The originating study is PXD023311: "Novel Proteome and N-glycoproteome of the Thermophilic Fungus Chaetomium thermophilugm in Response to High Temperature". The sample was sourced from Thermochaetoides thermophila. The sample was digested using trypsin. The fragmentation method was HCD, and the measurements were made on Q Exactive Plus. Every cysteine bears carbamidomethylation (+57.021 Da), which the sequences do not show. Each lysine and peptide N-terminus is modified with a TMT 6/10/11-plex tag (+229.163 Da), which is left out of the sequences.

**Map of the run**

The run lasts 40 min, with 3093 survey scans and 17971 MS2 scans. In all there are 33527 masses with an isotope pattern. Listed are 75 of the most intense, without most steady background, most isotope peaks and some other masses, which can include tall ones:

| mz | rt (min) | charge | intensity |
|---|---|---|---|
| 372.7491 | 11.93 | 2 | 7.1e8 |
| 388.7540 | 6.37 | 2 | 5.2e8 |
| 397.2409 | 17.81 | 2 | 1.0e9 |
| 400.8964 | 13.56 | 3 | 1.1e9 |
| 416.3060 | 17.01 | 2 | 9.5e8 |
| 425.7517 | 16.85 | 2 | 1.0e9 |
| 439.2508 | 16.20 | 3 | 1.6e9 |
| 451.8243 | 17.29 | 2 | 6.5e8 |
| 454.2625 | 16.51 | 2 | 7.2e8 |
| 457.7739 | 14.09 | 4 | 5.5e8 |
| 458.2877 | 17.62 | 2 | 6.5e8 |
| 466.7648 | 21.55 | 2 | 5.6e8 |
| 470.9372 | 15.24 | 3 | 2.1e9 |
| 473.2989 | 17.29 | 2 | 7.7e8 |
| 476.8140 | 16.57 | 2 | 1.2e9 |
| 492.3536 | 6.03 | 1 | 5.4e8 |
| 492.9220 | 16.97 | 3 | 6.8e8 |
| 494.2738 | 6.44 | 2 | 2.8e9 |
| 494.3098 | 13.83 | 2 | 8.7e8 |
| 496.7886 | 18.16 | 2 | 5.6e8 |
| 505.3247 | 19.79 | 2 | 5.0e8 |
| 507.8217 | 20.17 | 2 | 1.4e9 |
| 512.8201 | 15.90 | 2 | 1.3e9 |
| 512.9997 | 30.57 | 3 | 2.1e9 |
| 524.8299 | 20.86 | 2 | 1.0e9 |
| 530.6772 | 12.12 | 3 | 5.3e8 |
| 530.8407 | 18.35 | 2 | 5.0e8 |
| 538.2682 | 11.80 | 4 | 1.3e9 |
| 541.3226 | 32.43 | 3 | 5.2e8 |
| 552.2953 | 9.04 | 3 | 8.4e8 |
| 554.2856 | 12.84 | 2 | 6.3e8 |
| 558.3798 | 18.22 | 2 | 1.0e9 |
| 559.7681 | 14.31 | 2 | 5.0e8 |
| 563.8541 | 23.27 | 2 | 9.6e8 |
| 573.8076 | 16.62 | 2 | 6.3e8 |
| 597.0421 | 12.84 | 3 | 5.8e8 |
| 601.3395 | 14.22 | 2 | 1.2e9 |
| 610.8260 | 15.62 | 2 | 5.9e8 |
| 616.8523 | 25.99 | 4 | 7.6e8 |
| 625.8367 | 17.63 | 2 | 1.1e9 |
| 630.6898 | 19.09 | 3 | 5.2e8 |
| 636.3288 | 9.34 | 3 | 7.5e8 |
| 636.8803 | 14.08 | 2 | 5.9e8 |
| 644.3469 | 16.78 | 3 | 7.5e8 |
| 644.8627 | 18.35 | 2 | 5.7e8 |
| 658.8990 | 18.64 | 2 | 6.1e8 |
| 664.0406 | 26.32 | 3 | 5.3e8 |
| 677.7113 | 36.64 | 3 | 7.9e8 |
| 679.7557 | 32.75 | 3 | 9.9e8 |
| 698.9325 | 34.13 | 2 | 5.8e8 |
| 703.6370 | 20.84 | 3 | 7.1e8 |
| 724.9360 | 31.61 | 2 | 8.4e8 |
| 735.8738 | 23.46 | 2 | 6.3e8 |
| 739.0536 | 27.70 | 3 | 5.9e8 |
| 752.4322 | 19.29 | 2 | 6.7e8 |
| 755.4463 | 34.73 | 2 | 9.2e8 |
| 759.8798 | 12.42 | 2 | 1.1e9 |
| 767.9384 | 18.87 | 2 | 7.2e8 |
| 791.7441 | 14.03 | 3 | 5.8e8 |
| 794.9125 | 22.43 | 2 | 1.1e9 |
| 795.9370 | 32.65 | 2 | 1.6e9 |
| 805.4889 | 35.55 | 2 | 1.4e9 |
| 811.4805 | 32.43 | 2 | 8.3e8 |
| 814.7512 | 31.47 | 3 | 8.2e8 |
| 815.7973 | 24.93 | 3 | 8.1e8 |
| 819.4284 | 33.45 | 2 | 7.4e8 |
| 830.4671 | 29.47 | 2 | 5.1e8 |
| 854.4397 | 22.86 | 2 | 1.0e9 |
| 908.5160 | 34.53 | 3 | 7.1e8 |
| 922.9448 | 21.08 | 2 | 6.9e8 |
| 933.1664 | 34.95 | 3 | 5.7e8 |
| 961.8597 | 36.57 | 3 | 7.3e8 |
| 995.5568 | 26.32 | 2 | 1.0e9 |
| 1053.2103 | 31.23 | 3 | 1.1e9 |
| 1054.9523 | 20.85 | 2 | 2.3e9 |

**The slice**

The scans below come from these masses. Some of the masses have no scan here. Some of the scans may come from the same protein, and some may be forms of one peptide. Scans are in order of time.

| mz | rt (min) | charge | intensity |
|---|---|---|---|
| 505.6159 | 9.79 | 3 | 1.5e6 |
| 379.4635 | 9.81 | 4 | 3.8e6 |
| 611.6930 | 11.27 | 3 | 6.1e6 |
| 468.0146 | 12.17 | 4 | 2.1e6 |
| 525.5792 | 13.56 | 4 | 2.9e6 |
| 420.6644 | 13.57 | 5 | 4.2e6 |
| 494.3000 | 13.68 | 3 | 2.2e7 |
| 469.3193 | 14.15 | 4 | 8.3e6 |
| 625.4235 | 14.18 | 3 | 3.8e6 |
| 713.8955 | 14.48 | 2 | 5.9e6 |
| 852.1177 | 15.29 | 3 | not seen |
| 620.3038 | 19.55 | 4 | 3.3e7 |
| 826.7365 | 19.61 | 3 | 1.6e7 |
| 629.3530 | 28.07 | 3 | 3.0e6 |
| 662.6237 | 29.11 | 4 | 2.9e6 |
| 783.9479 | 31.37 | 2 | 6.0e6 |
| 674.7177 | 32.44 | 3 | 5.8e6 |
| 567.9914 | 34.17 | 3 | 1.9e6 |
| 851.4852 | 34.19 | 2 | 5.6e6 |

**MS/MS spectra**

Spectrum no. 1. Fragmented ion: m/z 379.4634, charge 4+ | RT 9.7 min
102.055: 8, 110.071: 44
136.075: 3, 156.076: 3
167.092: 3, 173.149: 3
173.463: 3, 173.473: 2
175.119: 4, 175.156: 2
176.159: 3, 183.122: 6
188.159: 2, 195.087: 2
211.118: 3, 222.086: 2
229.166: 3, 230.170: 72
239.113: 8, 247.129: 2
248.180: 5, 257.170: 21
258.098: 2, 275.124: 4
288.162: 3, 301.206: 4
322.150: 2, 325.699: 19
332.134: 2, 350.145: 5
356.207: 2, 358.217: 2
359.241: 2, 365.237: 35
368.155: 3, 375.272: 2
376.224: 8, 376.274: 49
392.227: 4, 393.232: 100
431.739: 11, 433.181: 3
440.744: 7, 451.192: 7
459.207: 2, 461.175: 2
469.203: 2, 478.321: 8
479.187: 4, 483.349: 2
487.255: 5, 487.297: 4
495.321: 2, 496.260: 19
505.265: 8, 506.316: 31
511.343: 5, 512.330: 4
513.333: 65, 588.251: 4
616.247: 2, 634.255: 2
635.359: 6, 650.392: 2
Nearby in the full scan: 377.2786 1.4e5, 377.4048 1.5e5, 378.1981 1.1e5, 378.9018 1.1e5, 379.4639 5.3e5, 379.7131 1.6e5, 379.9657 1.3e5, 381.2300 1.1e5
Explained peaks: {"y1": 376.274, "y2": 513.333, "y2++": 257.170, "y3": 650.392, "y3++": 325.699, "y4++": 376.224, "y5++": 440.744, "y6++": 505.265, "b1": 393.232, "b2": 506.316, "b3": 635.359, "y2-H2O": 495.321, "y5-H2O++": 431.739, "y6-H2O++": 496.260, "a1": 365.237, "a2": 478.321, "internal-TH-CO": 211.118, "internal-TH": 239.113, "internal-HH-CO": 247.129, "internal-HH": 275.124, "internal-ETH-H2O": 350.145, "internal-ETH": 368.155, "imm. E": 102.055, "imm. H": 110.071, "imm. Y": 136.075, "cleaved tag": 230.170}
Leading candidate: YLEETHHK
Certainty: 0.99

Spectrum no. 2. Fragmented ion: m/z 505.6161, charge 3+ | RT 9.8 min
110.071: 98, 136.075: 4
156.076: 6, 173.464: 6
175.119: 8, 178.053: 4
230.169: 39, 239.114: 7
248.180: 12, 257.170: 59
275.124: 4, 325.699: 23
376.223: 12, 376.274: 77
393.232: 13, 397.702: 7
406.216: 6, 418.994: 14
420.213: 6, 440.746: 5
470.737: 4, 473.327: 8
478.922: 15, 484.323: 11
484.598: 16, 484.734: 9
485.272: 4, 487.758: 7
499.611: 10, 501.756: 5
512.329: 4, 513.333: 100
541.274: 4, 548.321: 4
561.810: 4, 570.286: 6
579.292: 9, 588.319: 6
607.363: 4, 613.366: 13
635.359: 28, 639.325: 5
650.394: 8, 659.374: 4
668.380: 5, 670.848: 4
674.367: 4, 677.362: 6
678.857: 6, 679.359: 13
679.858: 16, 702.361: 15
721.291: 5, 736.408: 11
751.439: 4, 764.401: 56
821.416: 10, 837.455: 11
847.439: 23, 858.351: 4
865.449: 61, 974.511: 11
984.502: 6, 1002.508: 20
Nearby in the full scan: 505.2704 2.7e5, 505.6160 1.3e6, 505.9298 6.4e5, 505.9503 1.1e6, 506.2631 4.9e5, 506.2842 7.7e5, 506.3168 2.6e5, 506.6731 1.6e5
Same neutral mass as scan 1, in a different charge state and at about the same time. Shared peaks include that scan's b3, y1, y2, y2++, y3, y3++, y4++ and y5++.
Explained peaks: {"y1": 376.274, "y2": 513.333, "y2++": 257.170, "y3": 650.394, "y3++": 325.699, "y4": 751.439, "y4++": 376.223, "y5++": 440.746, "y7++": 561.810, "b1": 393.232, "b3": 635.359, "b4": 764.401, "b5": 865.449, "b6": 1002.508, "b6++": 501.756, "b7++": 570.286, "b5-H2O": 847.439, "b6-H2O": 984.502, "a3": 607.363, "a4": 736.408, "a5": 837.455, "a6": 974.511, "prec-H2O+++": 499.611, "internal-TH": 239.114, "internal-HH": 275.124, "imm. H": 110.071, "imm. Y": 136.075, "cleaved tag": 230.169}
Leading candidate: YLEETHHK
Certainty: 0.99
Looks chimeric with: ETQNHELLM(+15.99)R, 3+, precursor 505.93. Ions: y1 175.119, y4 548.321, b3 588.319, y5 677.362, b4 702.361

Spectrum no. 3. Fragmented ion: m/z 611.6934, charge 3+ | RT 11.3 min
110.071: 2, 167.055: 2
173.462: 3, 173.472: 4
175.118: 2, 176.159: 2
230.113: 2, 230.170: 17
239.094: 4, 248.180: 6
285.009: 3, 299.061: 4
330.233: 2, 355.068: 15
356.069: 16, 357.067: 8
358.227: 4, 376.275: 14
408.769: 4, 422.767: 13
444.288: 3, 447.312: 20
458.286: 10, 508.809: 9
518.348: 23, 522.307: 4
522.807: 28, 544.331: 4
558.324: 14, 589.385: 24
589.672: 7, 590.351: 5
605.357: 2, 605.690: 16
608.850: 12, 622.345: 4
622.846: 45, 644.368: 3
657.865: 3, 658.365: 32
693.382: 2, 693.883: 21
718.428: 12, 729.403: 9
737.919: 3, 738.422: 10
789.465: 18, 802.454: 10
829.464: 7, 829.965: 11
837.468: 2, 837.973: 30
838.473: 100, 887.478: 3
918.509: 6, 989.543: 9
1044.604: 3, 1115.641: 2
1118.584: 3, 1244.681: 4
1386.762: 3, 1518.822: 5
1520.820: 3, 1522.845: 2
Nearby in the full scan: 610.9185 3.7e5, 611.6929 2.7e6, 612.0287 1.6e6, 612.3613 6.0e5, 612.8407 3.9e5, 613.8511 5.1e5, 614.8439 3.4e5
Explained peaks: {"y1": 376.275, "y2": 447.312, "y3": 518.348, "y4": 589.385, "y5": 718.428, "y6": 789.465, "y7": 918.509, "y8": 989.543, "y9": 1118.584, "y10++": 738.422, "b1": 358.227, "b3++": 422.767, "b4++": 458.286, "b5": 1044.604, "b5++": 522.807, "b6": 1115.641, "b6++": 558.324, "b7": 1244.681, "b7++": 622.846, "b8++": 658.365, "b9": 1386.762, "b9++": 693.883, "b10++": 729.403, "a1": 330.233, "prec-H2O+++": 605.690, "cleaved tag": 230.170}
Leading candidate: QKEAEAEAAAK
Certainty: 0.99

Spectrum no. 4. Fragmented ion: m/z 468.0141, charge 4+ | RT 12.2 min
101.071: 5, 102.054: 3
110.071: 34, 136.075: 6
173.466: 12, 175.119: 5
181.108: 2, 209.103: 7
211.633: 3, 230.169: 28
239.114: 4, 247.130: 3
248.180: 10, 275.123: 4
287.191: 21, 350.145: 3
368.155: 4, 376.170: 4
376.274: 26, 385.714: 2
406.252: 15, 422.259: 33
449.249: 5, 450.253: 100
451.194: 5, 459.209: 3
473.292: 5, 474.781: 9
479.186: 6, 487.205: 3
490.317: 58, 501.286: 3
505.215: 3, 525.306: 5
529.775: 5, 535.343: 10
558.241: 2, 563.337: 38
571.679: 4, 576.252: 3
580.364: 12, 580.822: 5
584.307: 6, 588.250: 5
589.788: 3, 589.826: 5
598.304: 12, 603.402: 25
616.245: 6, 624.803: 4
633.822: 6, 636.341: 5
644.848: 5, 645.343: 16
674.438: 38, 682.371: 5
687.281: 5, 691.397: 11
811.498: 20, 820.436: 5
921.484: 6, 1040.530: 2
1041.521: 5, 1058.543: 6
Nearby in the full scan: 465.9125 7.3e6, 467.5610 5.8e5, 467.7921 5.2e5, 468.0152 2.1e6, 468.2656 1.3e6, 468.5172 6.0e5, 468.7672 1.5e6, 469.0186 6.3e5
Explained peaks: {"y1": 376.274, "y2": 490.317, "y3": 603.402, "y4": 674.438, "y5": 811.498, "y5++": 406.252, "y6++": 474.781, "y7++": 525.306, "y8++": 589.826, "b1": 287.191, "b2": 450.253, "b3": 563.337, "b4": 691.397, "b5": 820.436, "b6": 921.484, "b7": 1058.543, "b7++": 529.775, "b8++": 598.304, "b9++": 633.822, "y2-NH3": 473.292, "y8-H2O++": 580.822, "y9-H2O++": 644.848, "y9-NH3++": 645.343, "b7-H2O": 1040.530, "b7-NH3": 1041.521, "b8-NH3++": 589.788, "a2": 422.259, "a3": 535.343, "internal-HA-CO": 181.108, "internal-HA": 209.103, "internal-TH": 239.114, "internal-HH-CO": 247.130, "internal-HH": 275.123, "internal-ETH-H2O": 350.145, "internal-ETH": 368.155, "internal-THH": 376.170, "internal-ETHH": 505.215, "imm. Q": 101.071, "imm. E": 102.054, "imm. H": 110.071, "imm. Y": 136.075, "cleaved tag": 230.169}
Leading candidate: GYLQETHHAINK
Certainty: 0.99

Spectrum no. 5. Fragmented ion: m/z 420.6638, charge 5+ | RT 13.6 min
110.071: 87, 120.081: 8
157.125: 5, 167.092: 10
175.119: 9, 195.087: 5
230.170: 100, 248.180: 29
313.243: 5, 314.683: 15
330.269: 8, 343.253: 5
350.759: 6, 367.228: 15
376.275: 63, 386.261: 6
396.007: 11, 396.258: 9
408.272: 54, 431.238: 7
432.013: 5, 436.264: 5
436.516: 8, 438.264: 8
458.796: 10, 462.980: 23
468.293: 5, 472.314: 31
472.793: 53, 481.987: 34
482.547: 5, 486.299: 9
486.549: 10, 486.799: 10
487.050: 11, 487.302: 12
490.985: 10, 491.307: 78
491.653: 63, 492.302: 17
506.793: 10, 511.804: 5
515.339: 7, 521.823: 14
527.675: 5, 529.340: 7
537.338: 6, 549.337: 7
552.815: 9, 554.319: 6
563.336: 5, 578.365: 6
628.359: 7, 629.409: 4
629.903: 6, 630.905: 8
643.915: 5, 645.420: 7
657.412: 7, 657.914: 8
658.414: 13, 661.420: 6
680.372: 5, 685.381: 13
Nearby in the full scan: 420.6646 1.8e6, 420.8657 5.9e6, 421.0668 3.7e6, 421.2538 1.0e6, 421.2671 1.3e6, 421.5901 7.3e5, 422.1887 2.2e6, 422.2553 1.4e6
Explained peaks: {"y1": 376.275, "y3": 628.359, "y3++": 314.683, "y4": 685.381, "y5++": 521.823, "y6++": 578.365, "b1": 343.253, "b2++": 350.759, "b3++": 408.272, "b4++": 472.793, "b5++": 529.340, "b6+++": 472.314, "internal-GH-CO": 167.092, "internal-GH": 195.087, "internal-ELKG": 657.412, "imm. H": 110.071, "cleaved tag": 230.170}
Leading candidate: LKDELKGHDK
Certainty: 0.99

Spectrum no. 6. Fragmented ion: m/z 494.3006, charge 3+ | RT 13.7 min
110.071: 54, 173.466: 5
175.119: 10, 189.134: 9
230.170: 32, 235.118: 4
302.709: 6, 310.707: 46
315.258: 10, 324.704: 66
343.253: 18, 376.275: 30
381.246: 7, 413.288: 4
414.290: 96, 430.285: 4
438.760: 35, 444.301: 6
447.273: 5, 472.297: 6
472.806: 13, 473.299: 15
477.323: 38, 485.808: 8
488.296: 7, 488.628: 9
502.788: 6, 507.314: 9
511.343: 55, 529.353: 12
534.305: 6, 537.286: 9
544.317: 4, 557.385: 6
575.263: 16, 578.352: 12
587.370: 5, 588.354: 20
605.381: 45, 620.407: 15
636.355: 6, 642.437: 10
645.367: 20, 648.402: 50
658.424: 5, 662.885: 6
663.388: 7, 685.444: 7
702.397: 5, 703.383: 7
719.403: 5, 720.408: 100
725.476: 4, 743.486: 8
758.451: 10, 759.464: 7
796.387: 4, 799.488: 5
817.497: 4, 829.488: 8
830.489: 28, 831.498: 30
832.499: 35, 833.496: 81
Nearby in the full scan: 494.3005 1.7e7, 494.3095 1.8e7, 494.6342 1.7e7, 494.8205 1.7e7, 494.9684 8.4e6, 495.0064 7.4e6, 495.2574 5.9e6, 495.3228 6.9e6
Explained peaks: {"y1": 376.275, "y2": 477.323, "y3": 605.381, "y4": 720.408, "y5": 833.496, "y7++": 534.305, "b1": 343.253, "b2": 414.290, "b3": 511.343, "b4": 648.402, "b4++": 324.704, "b5++": 381.246, "b6++": 438.760, "b7++": 502.788, "y3-H2O": 587.370, "y3-NH3": 588.354, "y4-H2O": 702.397, "y4-NH3": 703.383, "a1": 315.258, "a4": 620.407, "prec-H2O+++": 488.296, "prec-NH3+++": 488.628, "internal-PH": 235.118, "imm. H": 110.071, "cleaved tag": 230.170}
Leading candidate: LAPHIDQTK
Certainty: 0.99
Looks chimeric with: YSGVCHTDLHAMK, 4+, precursor 495.01. Ions: y2 507.314, b3 537.286, y3 578.352, b4 636.355, b5 796.387

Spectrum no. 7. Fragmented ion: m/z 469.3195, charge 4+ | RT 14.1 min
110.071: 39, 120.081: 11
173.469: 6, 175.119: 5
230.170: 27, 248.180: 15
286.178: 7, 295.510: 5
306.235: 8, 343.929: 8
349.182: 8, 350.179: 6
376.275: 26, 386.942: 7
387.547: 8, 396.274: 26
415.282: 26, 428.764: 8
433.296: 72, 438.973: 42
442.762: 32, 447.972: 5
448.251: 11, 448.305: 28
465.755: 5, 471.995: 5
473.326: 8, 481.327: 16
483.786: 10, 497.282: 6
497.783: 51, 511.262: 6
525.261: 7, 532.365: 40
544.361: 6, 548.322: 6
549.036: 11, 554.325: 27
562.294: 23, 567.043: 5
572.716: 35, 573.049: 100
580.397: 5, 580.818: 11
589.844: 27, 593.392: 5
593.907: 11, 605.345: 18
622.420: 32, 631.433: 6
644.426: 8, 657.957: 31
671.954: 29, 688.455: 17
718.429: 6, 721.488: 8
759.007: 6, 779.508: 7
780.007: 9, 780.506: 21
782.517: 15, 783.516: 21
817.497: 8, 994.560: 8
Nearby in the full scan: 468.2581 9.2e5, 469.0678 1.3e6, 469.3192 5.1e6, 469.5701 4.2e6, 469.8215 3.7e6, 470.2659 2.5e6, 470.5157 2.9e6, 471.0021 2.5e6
Explained peaks: {"y1": 376.275, "y2": 433.296, "y3": 532.365, "y4": 631.433, "y5": 688.455, "y6": 817.497, "y8++": 644.426, "b4++": 593.907, "b4+++": 396.274, "b5++": 622.420, "b5+++": 415.282, "b6++": 671.954, "b6+++": 448.305, "b7++": 721.488, "b7+++": 481.327, "cleaved tag": 230.170}
Leading candidate: KKIEGVVGK
Certainty: 0.99

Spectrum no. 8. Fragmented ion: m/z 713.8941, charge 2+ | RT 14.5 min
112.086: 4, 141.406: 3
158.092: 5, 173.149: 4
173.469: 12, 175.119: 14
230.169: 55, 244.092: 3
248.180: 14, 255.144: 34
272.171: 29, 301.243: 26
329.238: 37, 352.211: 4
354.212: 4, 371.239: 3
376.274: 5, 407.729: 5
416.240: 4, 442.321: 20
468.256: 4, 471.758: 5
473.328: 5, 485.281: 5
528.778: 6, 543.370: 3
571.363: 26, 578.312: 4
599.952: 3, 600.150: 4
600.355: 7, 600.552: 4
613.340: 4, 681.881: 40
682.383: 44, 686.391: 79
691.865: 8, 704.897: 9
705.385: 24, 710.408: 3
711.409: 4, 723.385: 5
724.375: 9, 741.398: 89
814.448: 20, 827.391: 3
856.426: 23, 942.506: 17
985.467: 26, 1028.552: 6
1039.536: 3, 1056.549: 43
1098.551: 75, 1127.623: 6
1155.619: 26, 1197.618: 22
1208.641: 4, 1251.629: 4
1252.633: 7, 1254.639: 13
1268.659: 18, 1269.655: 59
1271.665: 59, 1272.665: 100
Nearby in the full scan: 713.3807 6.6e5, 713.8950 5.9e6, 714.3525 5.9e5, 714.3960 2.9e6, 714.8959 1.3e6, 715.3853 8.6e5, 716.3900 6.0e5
Explained peaks: {"y1": 175.119, "y2": 272.171, "y3": 371.239, "y4": 485.281, "y5": 613.340, "y6": 741.398, "y7": 856.426, "y8": 985.467, "y9": 1098.551, "b1": 329.238, "b2": 442.321, "b3": 571.363, "b4": 686.391, "b5": 814.448, "b6": 942.506, "b7": 1056.549, "b8": 1155.619, "y1-NH3": 158.092, "y2-NH3": 255.144, "y3-NH3": 354.212, "y4-NH3": 468.256, "y6-NH3": 724.375, "a1": 301.243, "a3": 543.370, "a7": 1028.552, "a8": 1127.623, "prec-NH3++": 705.385, "internal-DQ": 244.092, "imm. R-NH3": 112.086, "cleaved tag": 230.169}
Leading candidate: VLEDQQNVPR
Certainty: 0.99

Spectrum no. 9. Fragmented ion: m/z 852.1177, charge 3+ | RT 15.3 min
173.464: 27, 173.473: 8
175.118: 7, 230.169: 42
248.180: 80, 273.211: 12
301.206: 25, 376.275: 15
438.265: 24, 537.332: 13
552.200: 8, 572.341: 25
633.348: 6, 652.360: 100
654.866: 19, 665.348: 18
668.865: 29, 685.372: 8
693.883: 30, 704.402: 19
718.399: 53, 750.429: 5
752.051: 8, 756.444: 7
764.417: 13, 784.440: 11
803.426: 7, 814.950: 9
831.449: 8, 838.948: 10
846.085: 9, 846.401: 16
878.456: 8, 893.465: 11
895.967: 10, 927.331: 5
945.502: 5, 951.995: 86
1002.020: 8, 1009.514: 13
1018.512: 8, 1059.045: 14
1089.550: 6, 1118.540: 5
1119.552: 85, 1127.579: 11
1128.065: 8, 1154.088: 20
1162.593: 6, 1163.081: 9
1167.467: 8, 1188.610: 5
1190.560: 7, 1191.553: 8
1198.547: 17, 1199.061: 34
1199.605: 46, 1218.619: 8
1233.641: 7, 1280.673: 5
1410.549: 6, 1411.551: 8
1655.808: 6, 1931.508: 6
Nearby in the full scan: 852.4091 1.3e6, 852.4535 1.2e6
Explained peaks: no assignments
Leading candidate: unassigned

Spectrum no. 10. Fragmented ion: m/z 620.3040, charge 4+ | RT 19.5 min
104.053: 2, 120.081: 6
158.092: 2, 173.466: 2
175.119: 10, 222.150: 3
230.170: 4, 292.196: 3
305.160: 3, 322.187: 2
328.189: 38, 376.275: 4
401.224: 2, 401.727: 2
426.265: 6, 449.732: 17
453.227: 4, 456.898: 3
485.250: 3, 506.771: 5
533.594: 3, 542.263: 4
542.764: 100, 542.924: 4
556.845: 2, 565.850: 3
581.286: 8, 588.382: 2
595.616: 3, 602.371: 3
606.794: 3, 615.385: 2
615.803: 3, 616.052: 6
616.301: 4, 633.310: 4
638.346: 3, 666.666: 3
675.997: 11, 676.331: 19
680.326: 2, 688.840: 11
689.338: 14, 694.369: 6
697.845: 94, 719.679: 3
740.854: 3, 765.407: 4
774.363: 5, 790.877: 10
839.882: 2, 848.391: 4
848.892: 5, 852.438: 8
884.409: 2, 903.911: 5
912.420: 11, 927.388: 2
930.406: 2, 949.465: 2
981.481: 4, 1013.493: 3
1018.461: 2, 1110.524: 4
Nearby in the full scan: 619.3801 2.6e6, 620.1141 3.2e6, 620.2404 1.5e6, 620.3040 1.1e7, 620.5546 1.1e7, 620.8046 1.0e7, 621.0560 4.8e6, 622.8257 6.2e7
Explained peaks: {"y1": 175.119, "y2": 322.187, "y3": 453.227, "y4": 581.286, "y5": 694.369, "y6": 765.407, "y7": 852.438, "y8": 981.481, "y9": 1110.524, "y11++": 697.845, "y13++": 790.877, "y14++": 848.391, "y15++": 912.420, "y17++": 1018.461, "b2++": 222.150, "b4++": 328.189, "b6++": 449.732, "b7++": 485.250, "b8++": 542.764, "b9++": 606.794, "b10+++": 456.898, "b12+++": 542.924, "b14+++": 595.616, "b15++": 949.465, "b15+++": 633.310, "b16++": 1013.493, "b16+++": 675.997, "b17+++": 719.679, "y1-NH3": 158.092, "y2-NH3": 305.160, "y11-H2O++": 688.840, "y11-NH3++": 689.338, "y14-NH3++": 839.882, "y15-NH3++": 903.911, "b2-NH3": 426.265, "b4-NH3": 638.346, "b10-NH3++": 676.331, "b11-NH3++": 740.854, "b13-NH3++": 848.892, "b14-NH3++": 884.409, "prec-H2O++++": 615.803, "prec-NH3++++": 616.052, "imm. M": 104.053, "imm. F": 120.081, "cleaved tag": 230.170, "prec-NH3++++ isotope": 616.301}
Leading candidate: GRPDQDADQREESALQMFR
Certainty: 0.99

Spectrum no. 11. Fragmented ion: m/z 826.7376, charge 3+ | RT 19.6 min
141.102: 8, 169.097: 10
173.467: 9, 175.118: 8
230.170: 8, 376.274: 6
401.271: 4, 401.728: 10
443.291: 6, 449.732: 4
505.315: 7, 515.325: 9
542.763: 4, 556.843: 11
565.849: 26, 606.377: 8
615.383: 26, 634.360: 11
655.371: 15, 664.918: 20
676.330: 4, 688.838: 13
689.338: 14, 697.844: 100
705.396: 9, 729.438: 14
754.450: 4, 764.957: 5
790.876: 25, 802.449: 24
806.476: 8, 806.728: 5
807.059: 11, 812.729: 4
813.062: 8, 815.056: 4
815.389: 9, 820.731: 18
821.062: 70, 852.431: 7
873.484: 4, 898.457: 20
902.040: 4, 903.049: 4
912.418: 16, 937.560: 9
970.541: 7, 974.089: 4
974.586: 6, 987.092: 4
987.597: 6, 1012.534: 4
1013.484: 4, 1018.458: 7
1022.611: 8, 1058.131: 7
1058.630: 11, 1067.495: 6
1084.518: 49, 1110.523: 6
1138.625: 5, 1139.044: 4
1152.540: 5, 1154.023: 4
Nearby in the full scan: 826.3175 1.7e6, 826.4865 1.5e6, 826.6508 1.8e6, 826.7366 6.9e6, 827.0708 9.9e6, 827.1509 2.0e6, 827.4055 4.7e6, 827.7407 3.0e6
The same neutral mass as scan 10, at another charge and at about the same time. Recurring here: scan 10's b16++, y1, y7, y9, y11++, y13++, y15++ and y17++.
Explained peaks: {"y1": 175.118, "y7": 852.431, "y9": 1110.523, "y11++": 697.844, "y13++": 790.876, "y15++": 912.418, "y17++": 1018.458, "b2": 443.291, "b4": 655.371, "b6": 898.457, "b6++": 449.732, "b8": 1084.518, "b8++": 542.763, "b16++": 1013.484, "b18++": 1152.540, "y11-H2O++": 688.838, "b8-NH3": 1067.495, "b10-NH3++": 676.330, "prec-H2O+++": 820.731, "prec-NH3+++": 821.062, "cleaved tag": 230.170, "y11-H2O++ isotope": 689.338}
Leading candidate: GRPDQDADQREESALQMFR
Certainty: 0.90

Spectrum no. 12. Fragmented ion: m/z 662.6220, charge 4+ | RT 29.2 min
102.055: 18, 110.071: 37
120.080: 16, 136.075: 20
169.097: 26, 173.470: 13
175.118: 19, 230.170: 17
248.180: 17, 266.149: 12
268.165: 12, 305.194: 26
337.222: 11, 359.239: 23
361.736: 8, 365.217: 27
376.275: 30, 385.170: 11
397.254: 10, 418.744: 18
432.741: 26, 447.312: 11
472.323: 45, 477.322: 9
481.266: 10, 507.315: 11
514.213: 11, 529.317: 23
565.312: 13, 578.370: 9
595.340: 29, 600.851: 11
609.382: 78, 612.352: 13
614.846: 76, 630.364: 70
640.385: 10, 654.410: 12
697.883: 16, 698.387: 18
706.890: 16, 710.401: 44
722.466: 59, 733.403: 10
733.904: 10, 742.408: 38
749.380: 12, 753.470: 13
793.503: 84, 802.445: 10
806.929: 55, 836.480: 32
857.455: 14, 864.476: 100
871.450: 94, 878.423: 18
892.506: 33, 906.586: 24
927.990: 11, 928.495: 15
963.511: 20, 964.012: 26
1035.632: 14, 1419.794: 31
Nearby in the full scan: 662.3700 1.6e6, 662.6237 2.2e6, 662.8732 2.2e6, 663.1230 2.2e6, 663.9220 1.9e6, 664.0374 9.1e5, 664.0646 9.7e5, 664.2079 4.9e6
Explained peaks: {"y1": 175.118, "y3": 359.239, "y4": 472.323, "y5": 609.382, "y5++": 305.194, "y6": 722.466, "y6++": 361.736, "y7": 793.503, "y7++": 397.254, "y8": 906.586, "y9": 1035.632, "y13": 1419.794, "y13++": 710.401, "y17++": 892.506, "y17+++": 595.340, "b3": 529.317, "b4": 630.364, "b6": 864.476, "b6++": 432.741, "b7++": 481.266, "b9++": 565.312, "b10++": 614.846, "b12++": 706.890, "b13++": 742.408, "b14++": 806.929, "b15++": 871.450, "b16++": 927.990, "b17++": 963.511, "b4-H2O": 612.352, "b12-H2O++": 697.883, "b13-H2O++": 733.403, "a6": 836.480, "internal-PA": 169.097, "internal-PPA": 266.149, "internal-PAV": 268.165, "internal-PPAV": 365.217, "internal-PSAE": 385.170, "internal-PSAEE": 514.213, "imm. E": 102.055, "imm. H": 110.071, "cleaved tag": 230.170, "b12-H2O++ isotope": 698.387, "b13-H2O++ isotope": 733.904, "b16++ isotope": 928.495, "b17++ isotope": 964.012}
Leading candidate: GLETPHPPAVPSAEEIALHIALR
Certainty: 0.99

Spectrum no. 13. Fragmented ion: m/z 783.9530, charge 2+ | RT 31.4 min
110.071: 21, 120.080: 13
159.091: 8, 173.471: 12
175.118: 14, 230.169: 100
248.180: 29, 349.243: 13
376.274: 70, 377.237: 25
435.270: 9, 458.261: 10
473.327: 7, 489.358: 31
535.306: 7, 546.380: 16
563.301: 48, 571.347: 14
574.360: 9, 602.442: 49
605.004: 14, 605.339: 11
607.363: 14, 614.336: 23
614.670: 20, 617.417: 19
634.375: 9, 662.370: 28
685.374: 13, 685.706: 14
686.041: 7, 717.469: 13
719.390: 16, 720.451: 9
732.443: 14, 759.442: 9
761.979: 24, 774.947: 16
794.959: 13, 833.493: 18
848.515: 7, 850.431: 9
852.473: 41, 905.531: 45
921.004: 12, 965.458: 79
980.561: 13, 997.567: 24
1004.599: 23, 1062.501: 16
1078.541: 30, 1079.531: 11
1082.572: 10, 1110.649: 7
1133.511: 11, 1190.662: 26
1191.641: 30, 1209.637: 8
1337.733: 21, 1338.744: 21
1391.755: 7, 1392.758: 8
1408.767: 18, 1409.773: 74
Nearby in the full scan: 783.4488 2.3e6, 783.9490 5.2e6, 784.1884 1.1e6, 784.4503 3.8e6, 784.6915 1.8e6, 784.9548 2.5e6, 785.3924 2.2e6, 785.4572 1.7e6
Explained peaks: {"y1": 376.274, "y2": 489.358, "y3": 602.442, "y4": 717.469, "y5": 848.515, "y6": 905.531, "y7": 1004.599, "y9": 1190.662, "b1": 377.237, "b3": 563.301, "b4": 662.370, "b5": 719.390, "b6": 850.431, "b7": 965.458, "b8": 1078.541, "a1": 349.243, "a3": 535.306, "a4": 634.375, "prec-H2O++": 774.947, "imm. F": 120.080, "cleaved tag": 230.169}
Leading candidate: FGEVGMDILK
Certainty: 0.99

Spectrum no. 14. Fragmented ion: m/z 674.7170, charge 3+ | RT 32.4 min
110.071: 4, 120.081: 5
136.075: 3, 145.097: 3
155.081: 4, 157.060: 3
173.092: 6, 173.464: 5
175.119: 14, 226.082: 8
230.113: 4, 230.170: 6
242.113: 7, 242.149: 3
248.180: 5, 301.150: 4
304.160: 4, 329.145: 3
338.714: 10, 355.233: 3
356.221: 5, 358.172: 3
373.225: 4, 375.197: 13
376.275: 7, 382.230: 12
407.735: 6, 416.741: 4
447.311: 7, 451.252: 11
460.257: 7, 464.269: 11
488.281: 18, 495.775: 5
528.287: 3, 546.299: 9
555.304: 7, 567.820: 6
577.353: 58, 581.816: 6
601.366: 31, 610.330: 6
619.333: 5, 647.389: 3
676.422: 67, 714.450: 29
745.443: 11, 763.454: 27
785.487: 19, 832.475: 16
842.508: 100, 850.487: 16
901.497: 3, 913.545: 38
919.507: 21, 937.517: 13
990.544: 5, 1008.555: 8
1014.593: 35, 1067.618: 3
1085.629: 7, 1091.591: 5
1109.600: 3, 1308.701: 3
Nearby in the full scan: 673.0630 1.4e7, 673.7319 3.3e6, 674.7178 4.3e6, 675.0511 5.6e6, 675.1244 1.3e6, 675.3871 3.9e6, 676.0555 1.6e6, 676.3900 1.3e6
Explained peaks: {"y1": 175.119, "y2": 304.160, "y3": 375.197, "y4": 488.281, "y5": 601.366, "y6": 714.450, "y7": 785.487, "y8": 842.508, "y9": 913.545, "y10": 1014.593, "y11": 1085.629, "b2": 464.269, "b3": 577.353, "b4": 676.422, "b5": 763.454, "b6": 850.487, "b7": 937.517, "b8": 1008.555, "b9": 1109.600, "b12": 1308.701, "y3-NH3": 358.172, "y11-H2O": 1067.618, "b5-H2O": 745.443, "b6-H2O": 832.475, "b7-H2O": 919.507, "b8-H2O": 990.544, "b9-H2O": 1091.591, "internal-AT-CO": 145.097, "internal-AT-H2O": 155.081, "internal-AT": 173.092, "internal-TAG": 230.113, "internal-GAI": 242.149, "internal-ATAG": 301.150, "internal-GAII": 355.233, "imm. F": 120.081, "cleaved tag": 230.170}
Leading candidate: SFLVSSSATAGAIILAER
Certainty: 0.99

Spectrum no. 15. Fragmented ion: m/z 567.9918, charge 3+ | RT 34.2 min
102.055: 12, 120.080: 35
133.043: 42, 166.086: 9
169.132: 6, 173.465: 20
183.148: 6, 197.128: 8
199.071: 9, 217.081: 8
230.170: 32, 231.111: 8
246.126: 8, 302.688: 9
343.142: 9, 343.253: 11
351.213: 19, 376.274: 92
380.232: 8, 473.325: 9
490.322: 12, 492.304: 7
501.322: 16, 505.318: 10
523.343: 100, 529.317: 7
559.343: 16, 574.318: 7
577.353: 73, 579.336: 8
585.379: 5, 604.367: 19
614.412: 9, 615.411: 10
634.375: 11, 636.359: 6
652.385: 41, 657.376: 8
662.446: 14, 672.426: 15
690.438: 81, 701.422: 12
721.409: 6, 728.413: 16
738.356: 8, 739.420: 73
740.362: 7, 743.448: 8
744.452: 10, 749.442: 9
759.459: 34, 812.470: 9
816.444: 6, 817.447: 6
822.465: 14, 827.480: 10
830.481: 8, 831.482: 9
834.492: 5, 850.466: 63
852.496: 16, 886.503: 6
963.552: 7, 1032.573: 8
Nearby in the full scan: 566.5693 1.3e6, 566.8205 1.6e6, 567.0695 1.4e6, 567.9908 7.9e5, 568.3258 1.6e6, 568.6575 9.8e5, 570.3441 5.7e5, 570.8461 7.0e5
Explained peaks: {"y1": 376.274, "y2": 523.343, "y3": 652.385, "y4": 739.420, "y5": 852.496, "b1": 343.253, "b2": 490.322, "b3": 577.353, "b4": 690.438, "b5": 850.466, "b6": 963.552, "y3-H2O": 634.375, "y4-H2O": 721.409, "y5-H2O": 834.492, "b3-H2O": 559.343, "b4-H2O": 672.426, "b7-H2O": 1032.573, "a4": 662.446, "internal-SE-H2O": 199.071, "internal-SE": 217.081, "imm. E": 102.055, "imm. F": 120.080, "imm. C(cam)": 133.043, "cleaved tag": 230.170}
Leading candidate: LFSICLSEFK
Certainty: 0.99
Looks chimeric with: ASWLELLSHLHLMEK, 4+, precursor 567.07. Ions: y2 505.318, b3 574.318, y3 636.359, y4 749.442, b5 816.444, y5 886.503

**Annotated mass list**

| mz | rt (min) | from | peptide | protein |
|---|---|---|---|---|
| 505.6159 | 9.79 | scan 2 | YLEETHHK | Putative mitochondrion protein (G0SCR7) |
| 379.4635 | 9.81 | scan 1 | YLEETHHK | Putative mitochondrion protein (G0SCR7) |
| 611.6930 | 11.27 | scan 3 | QKEAEAEAAAK | Putative mitochondrion protein (G0SCR7) |
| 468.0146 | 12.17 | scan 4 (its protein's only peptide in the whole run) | GYLQETHHAINK | TRM5 (rests on one peptide) |
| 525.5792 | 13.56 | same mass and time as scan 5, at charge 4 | LKDELKGHDK | Actin-related protein 2/3 complex subunit (G0SBL8) |
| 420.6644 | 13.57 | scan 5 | LKDELKGHDK | Actin-related protein 2/3 complex subunit (G0SBL8) |
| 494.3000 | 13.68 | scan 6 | LAPHIDQTK | Glycerol-3-phosphate O-acyltransferase-like protein (G0SA73) |
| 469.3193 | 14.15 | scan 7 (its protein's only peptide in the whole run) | KKIEGVVGK | POM152 (rests on one peptide) |
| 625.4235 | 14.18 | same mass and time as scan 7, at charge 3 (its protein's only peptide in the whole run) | KKIEGVVGK | POM152 (rests on one peptide) |
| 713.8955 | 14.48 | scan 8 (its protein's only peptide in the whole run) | VLEDQQNVPR | Uncharacterized protein (G0S5S5) (rests on one peptide) |
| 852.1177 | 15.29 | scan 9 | unknown | - |
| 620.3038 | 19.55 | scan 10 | GRPDQDADQREESALQMFR | Actin-related protein 2/3 complex subunit (G0SBL8) |
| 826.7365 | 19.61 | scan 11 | GRPDQDADQREESALQMFR | Actin-related protein 2/3 complex subunit (G0SBL8) |
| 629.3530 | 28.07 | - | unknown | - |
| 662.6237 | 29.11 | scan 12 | GLETPHPPAVPSAEEIALHIALR | Importin N-terminal domain-containing protein (G0S4E1) |
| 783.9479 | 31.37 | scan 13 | FGEVGMDILK | Glycerol-3-phosphate O-acyltransferase-like protein (G0SA73) |
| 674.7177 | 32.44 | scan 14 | SFLVSSSATAGAIILAER | Putative mitochondrion protein (G0SCR7) |
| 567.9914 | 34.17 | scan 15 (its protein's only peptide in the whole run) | LFSICLSEFK | CTHT_0025680 (rests on one peptide) |
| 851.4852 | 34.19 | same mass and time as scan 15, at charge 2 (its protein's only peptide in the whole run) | LFSICLSEFK | CTHT_0025680 (rests on one peptide) |

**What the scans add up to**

- Scans 1, 2, 3 and 14: 3 peptides of Putative mitochondrion protein (CTHT_0058180, G0SCR7, Chaetomium thermophilum). These scans cover residues 54-71, 86-93 and 228-238 of its 240 residues.
- Scans 5, 10 and 11: 2 peptides of Actin-related protein 2/3 complex subunit (CTHT_0054040, G0SBL8, Chaetomium thermophilum). These scans cover residues 46-55 and 287-305 of its 357 residues.
- Scans 6 and 13: 2 peptides of Glycerol-3-phosphate O-acyltransferase-like protein (CTHT_0041240, G0SA73, Chaetomium thermophilum). These scans cover residues 204-212 and 530-539 of its 759 residues.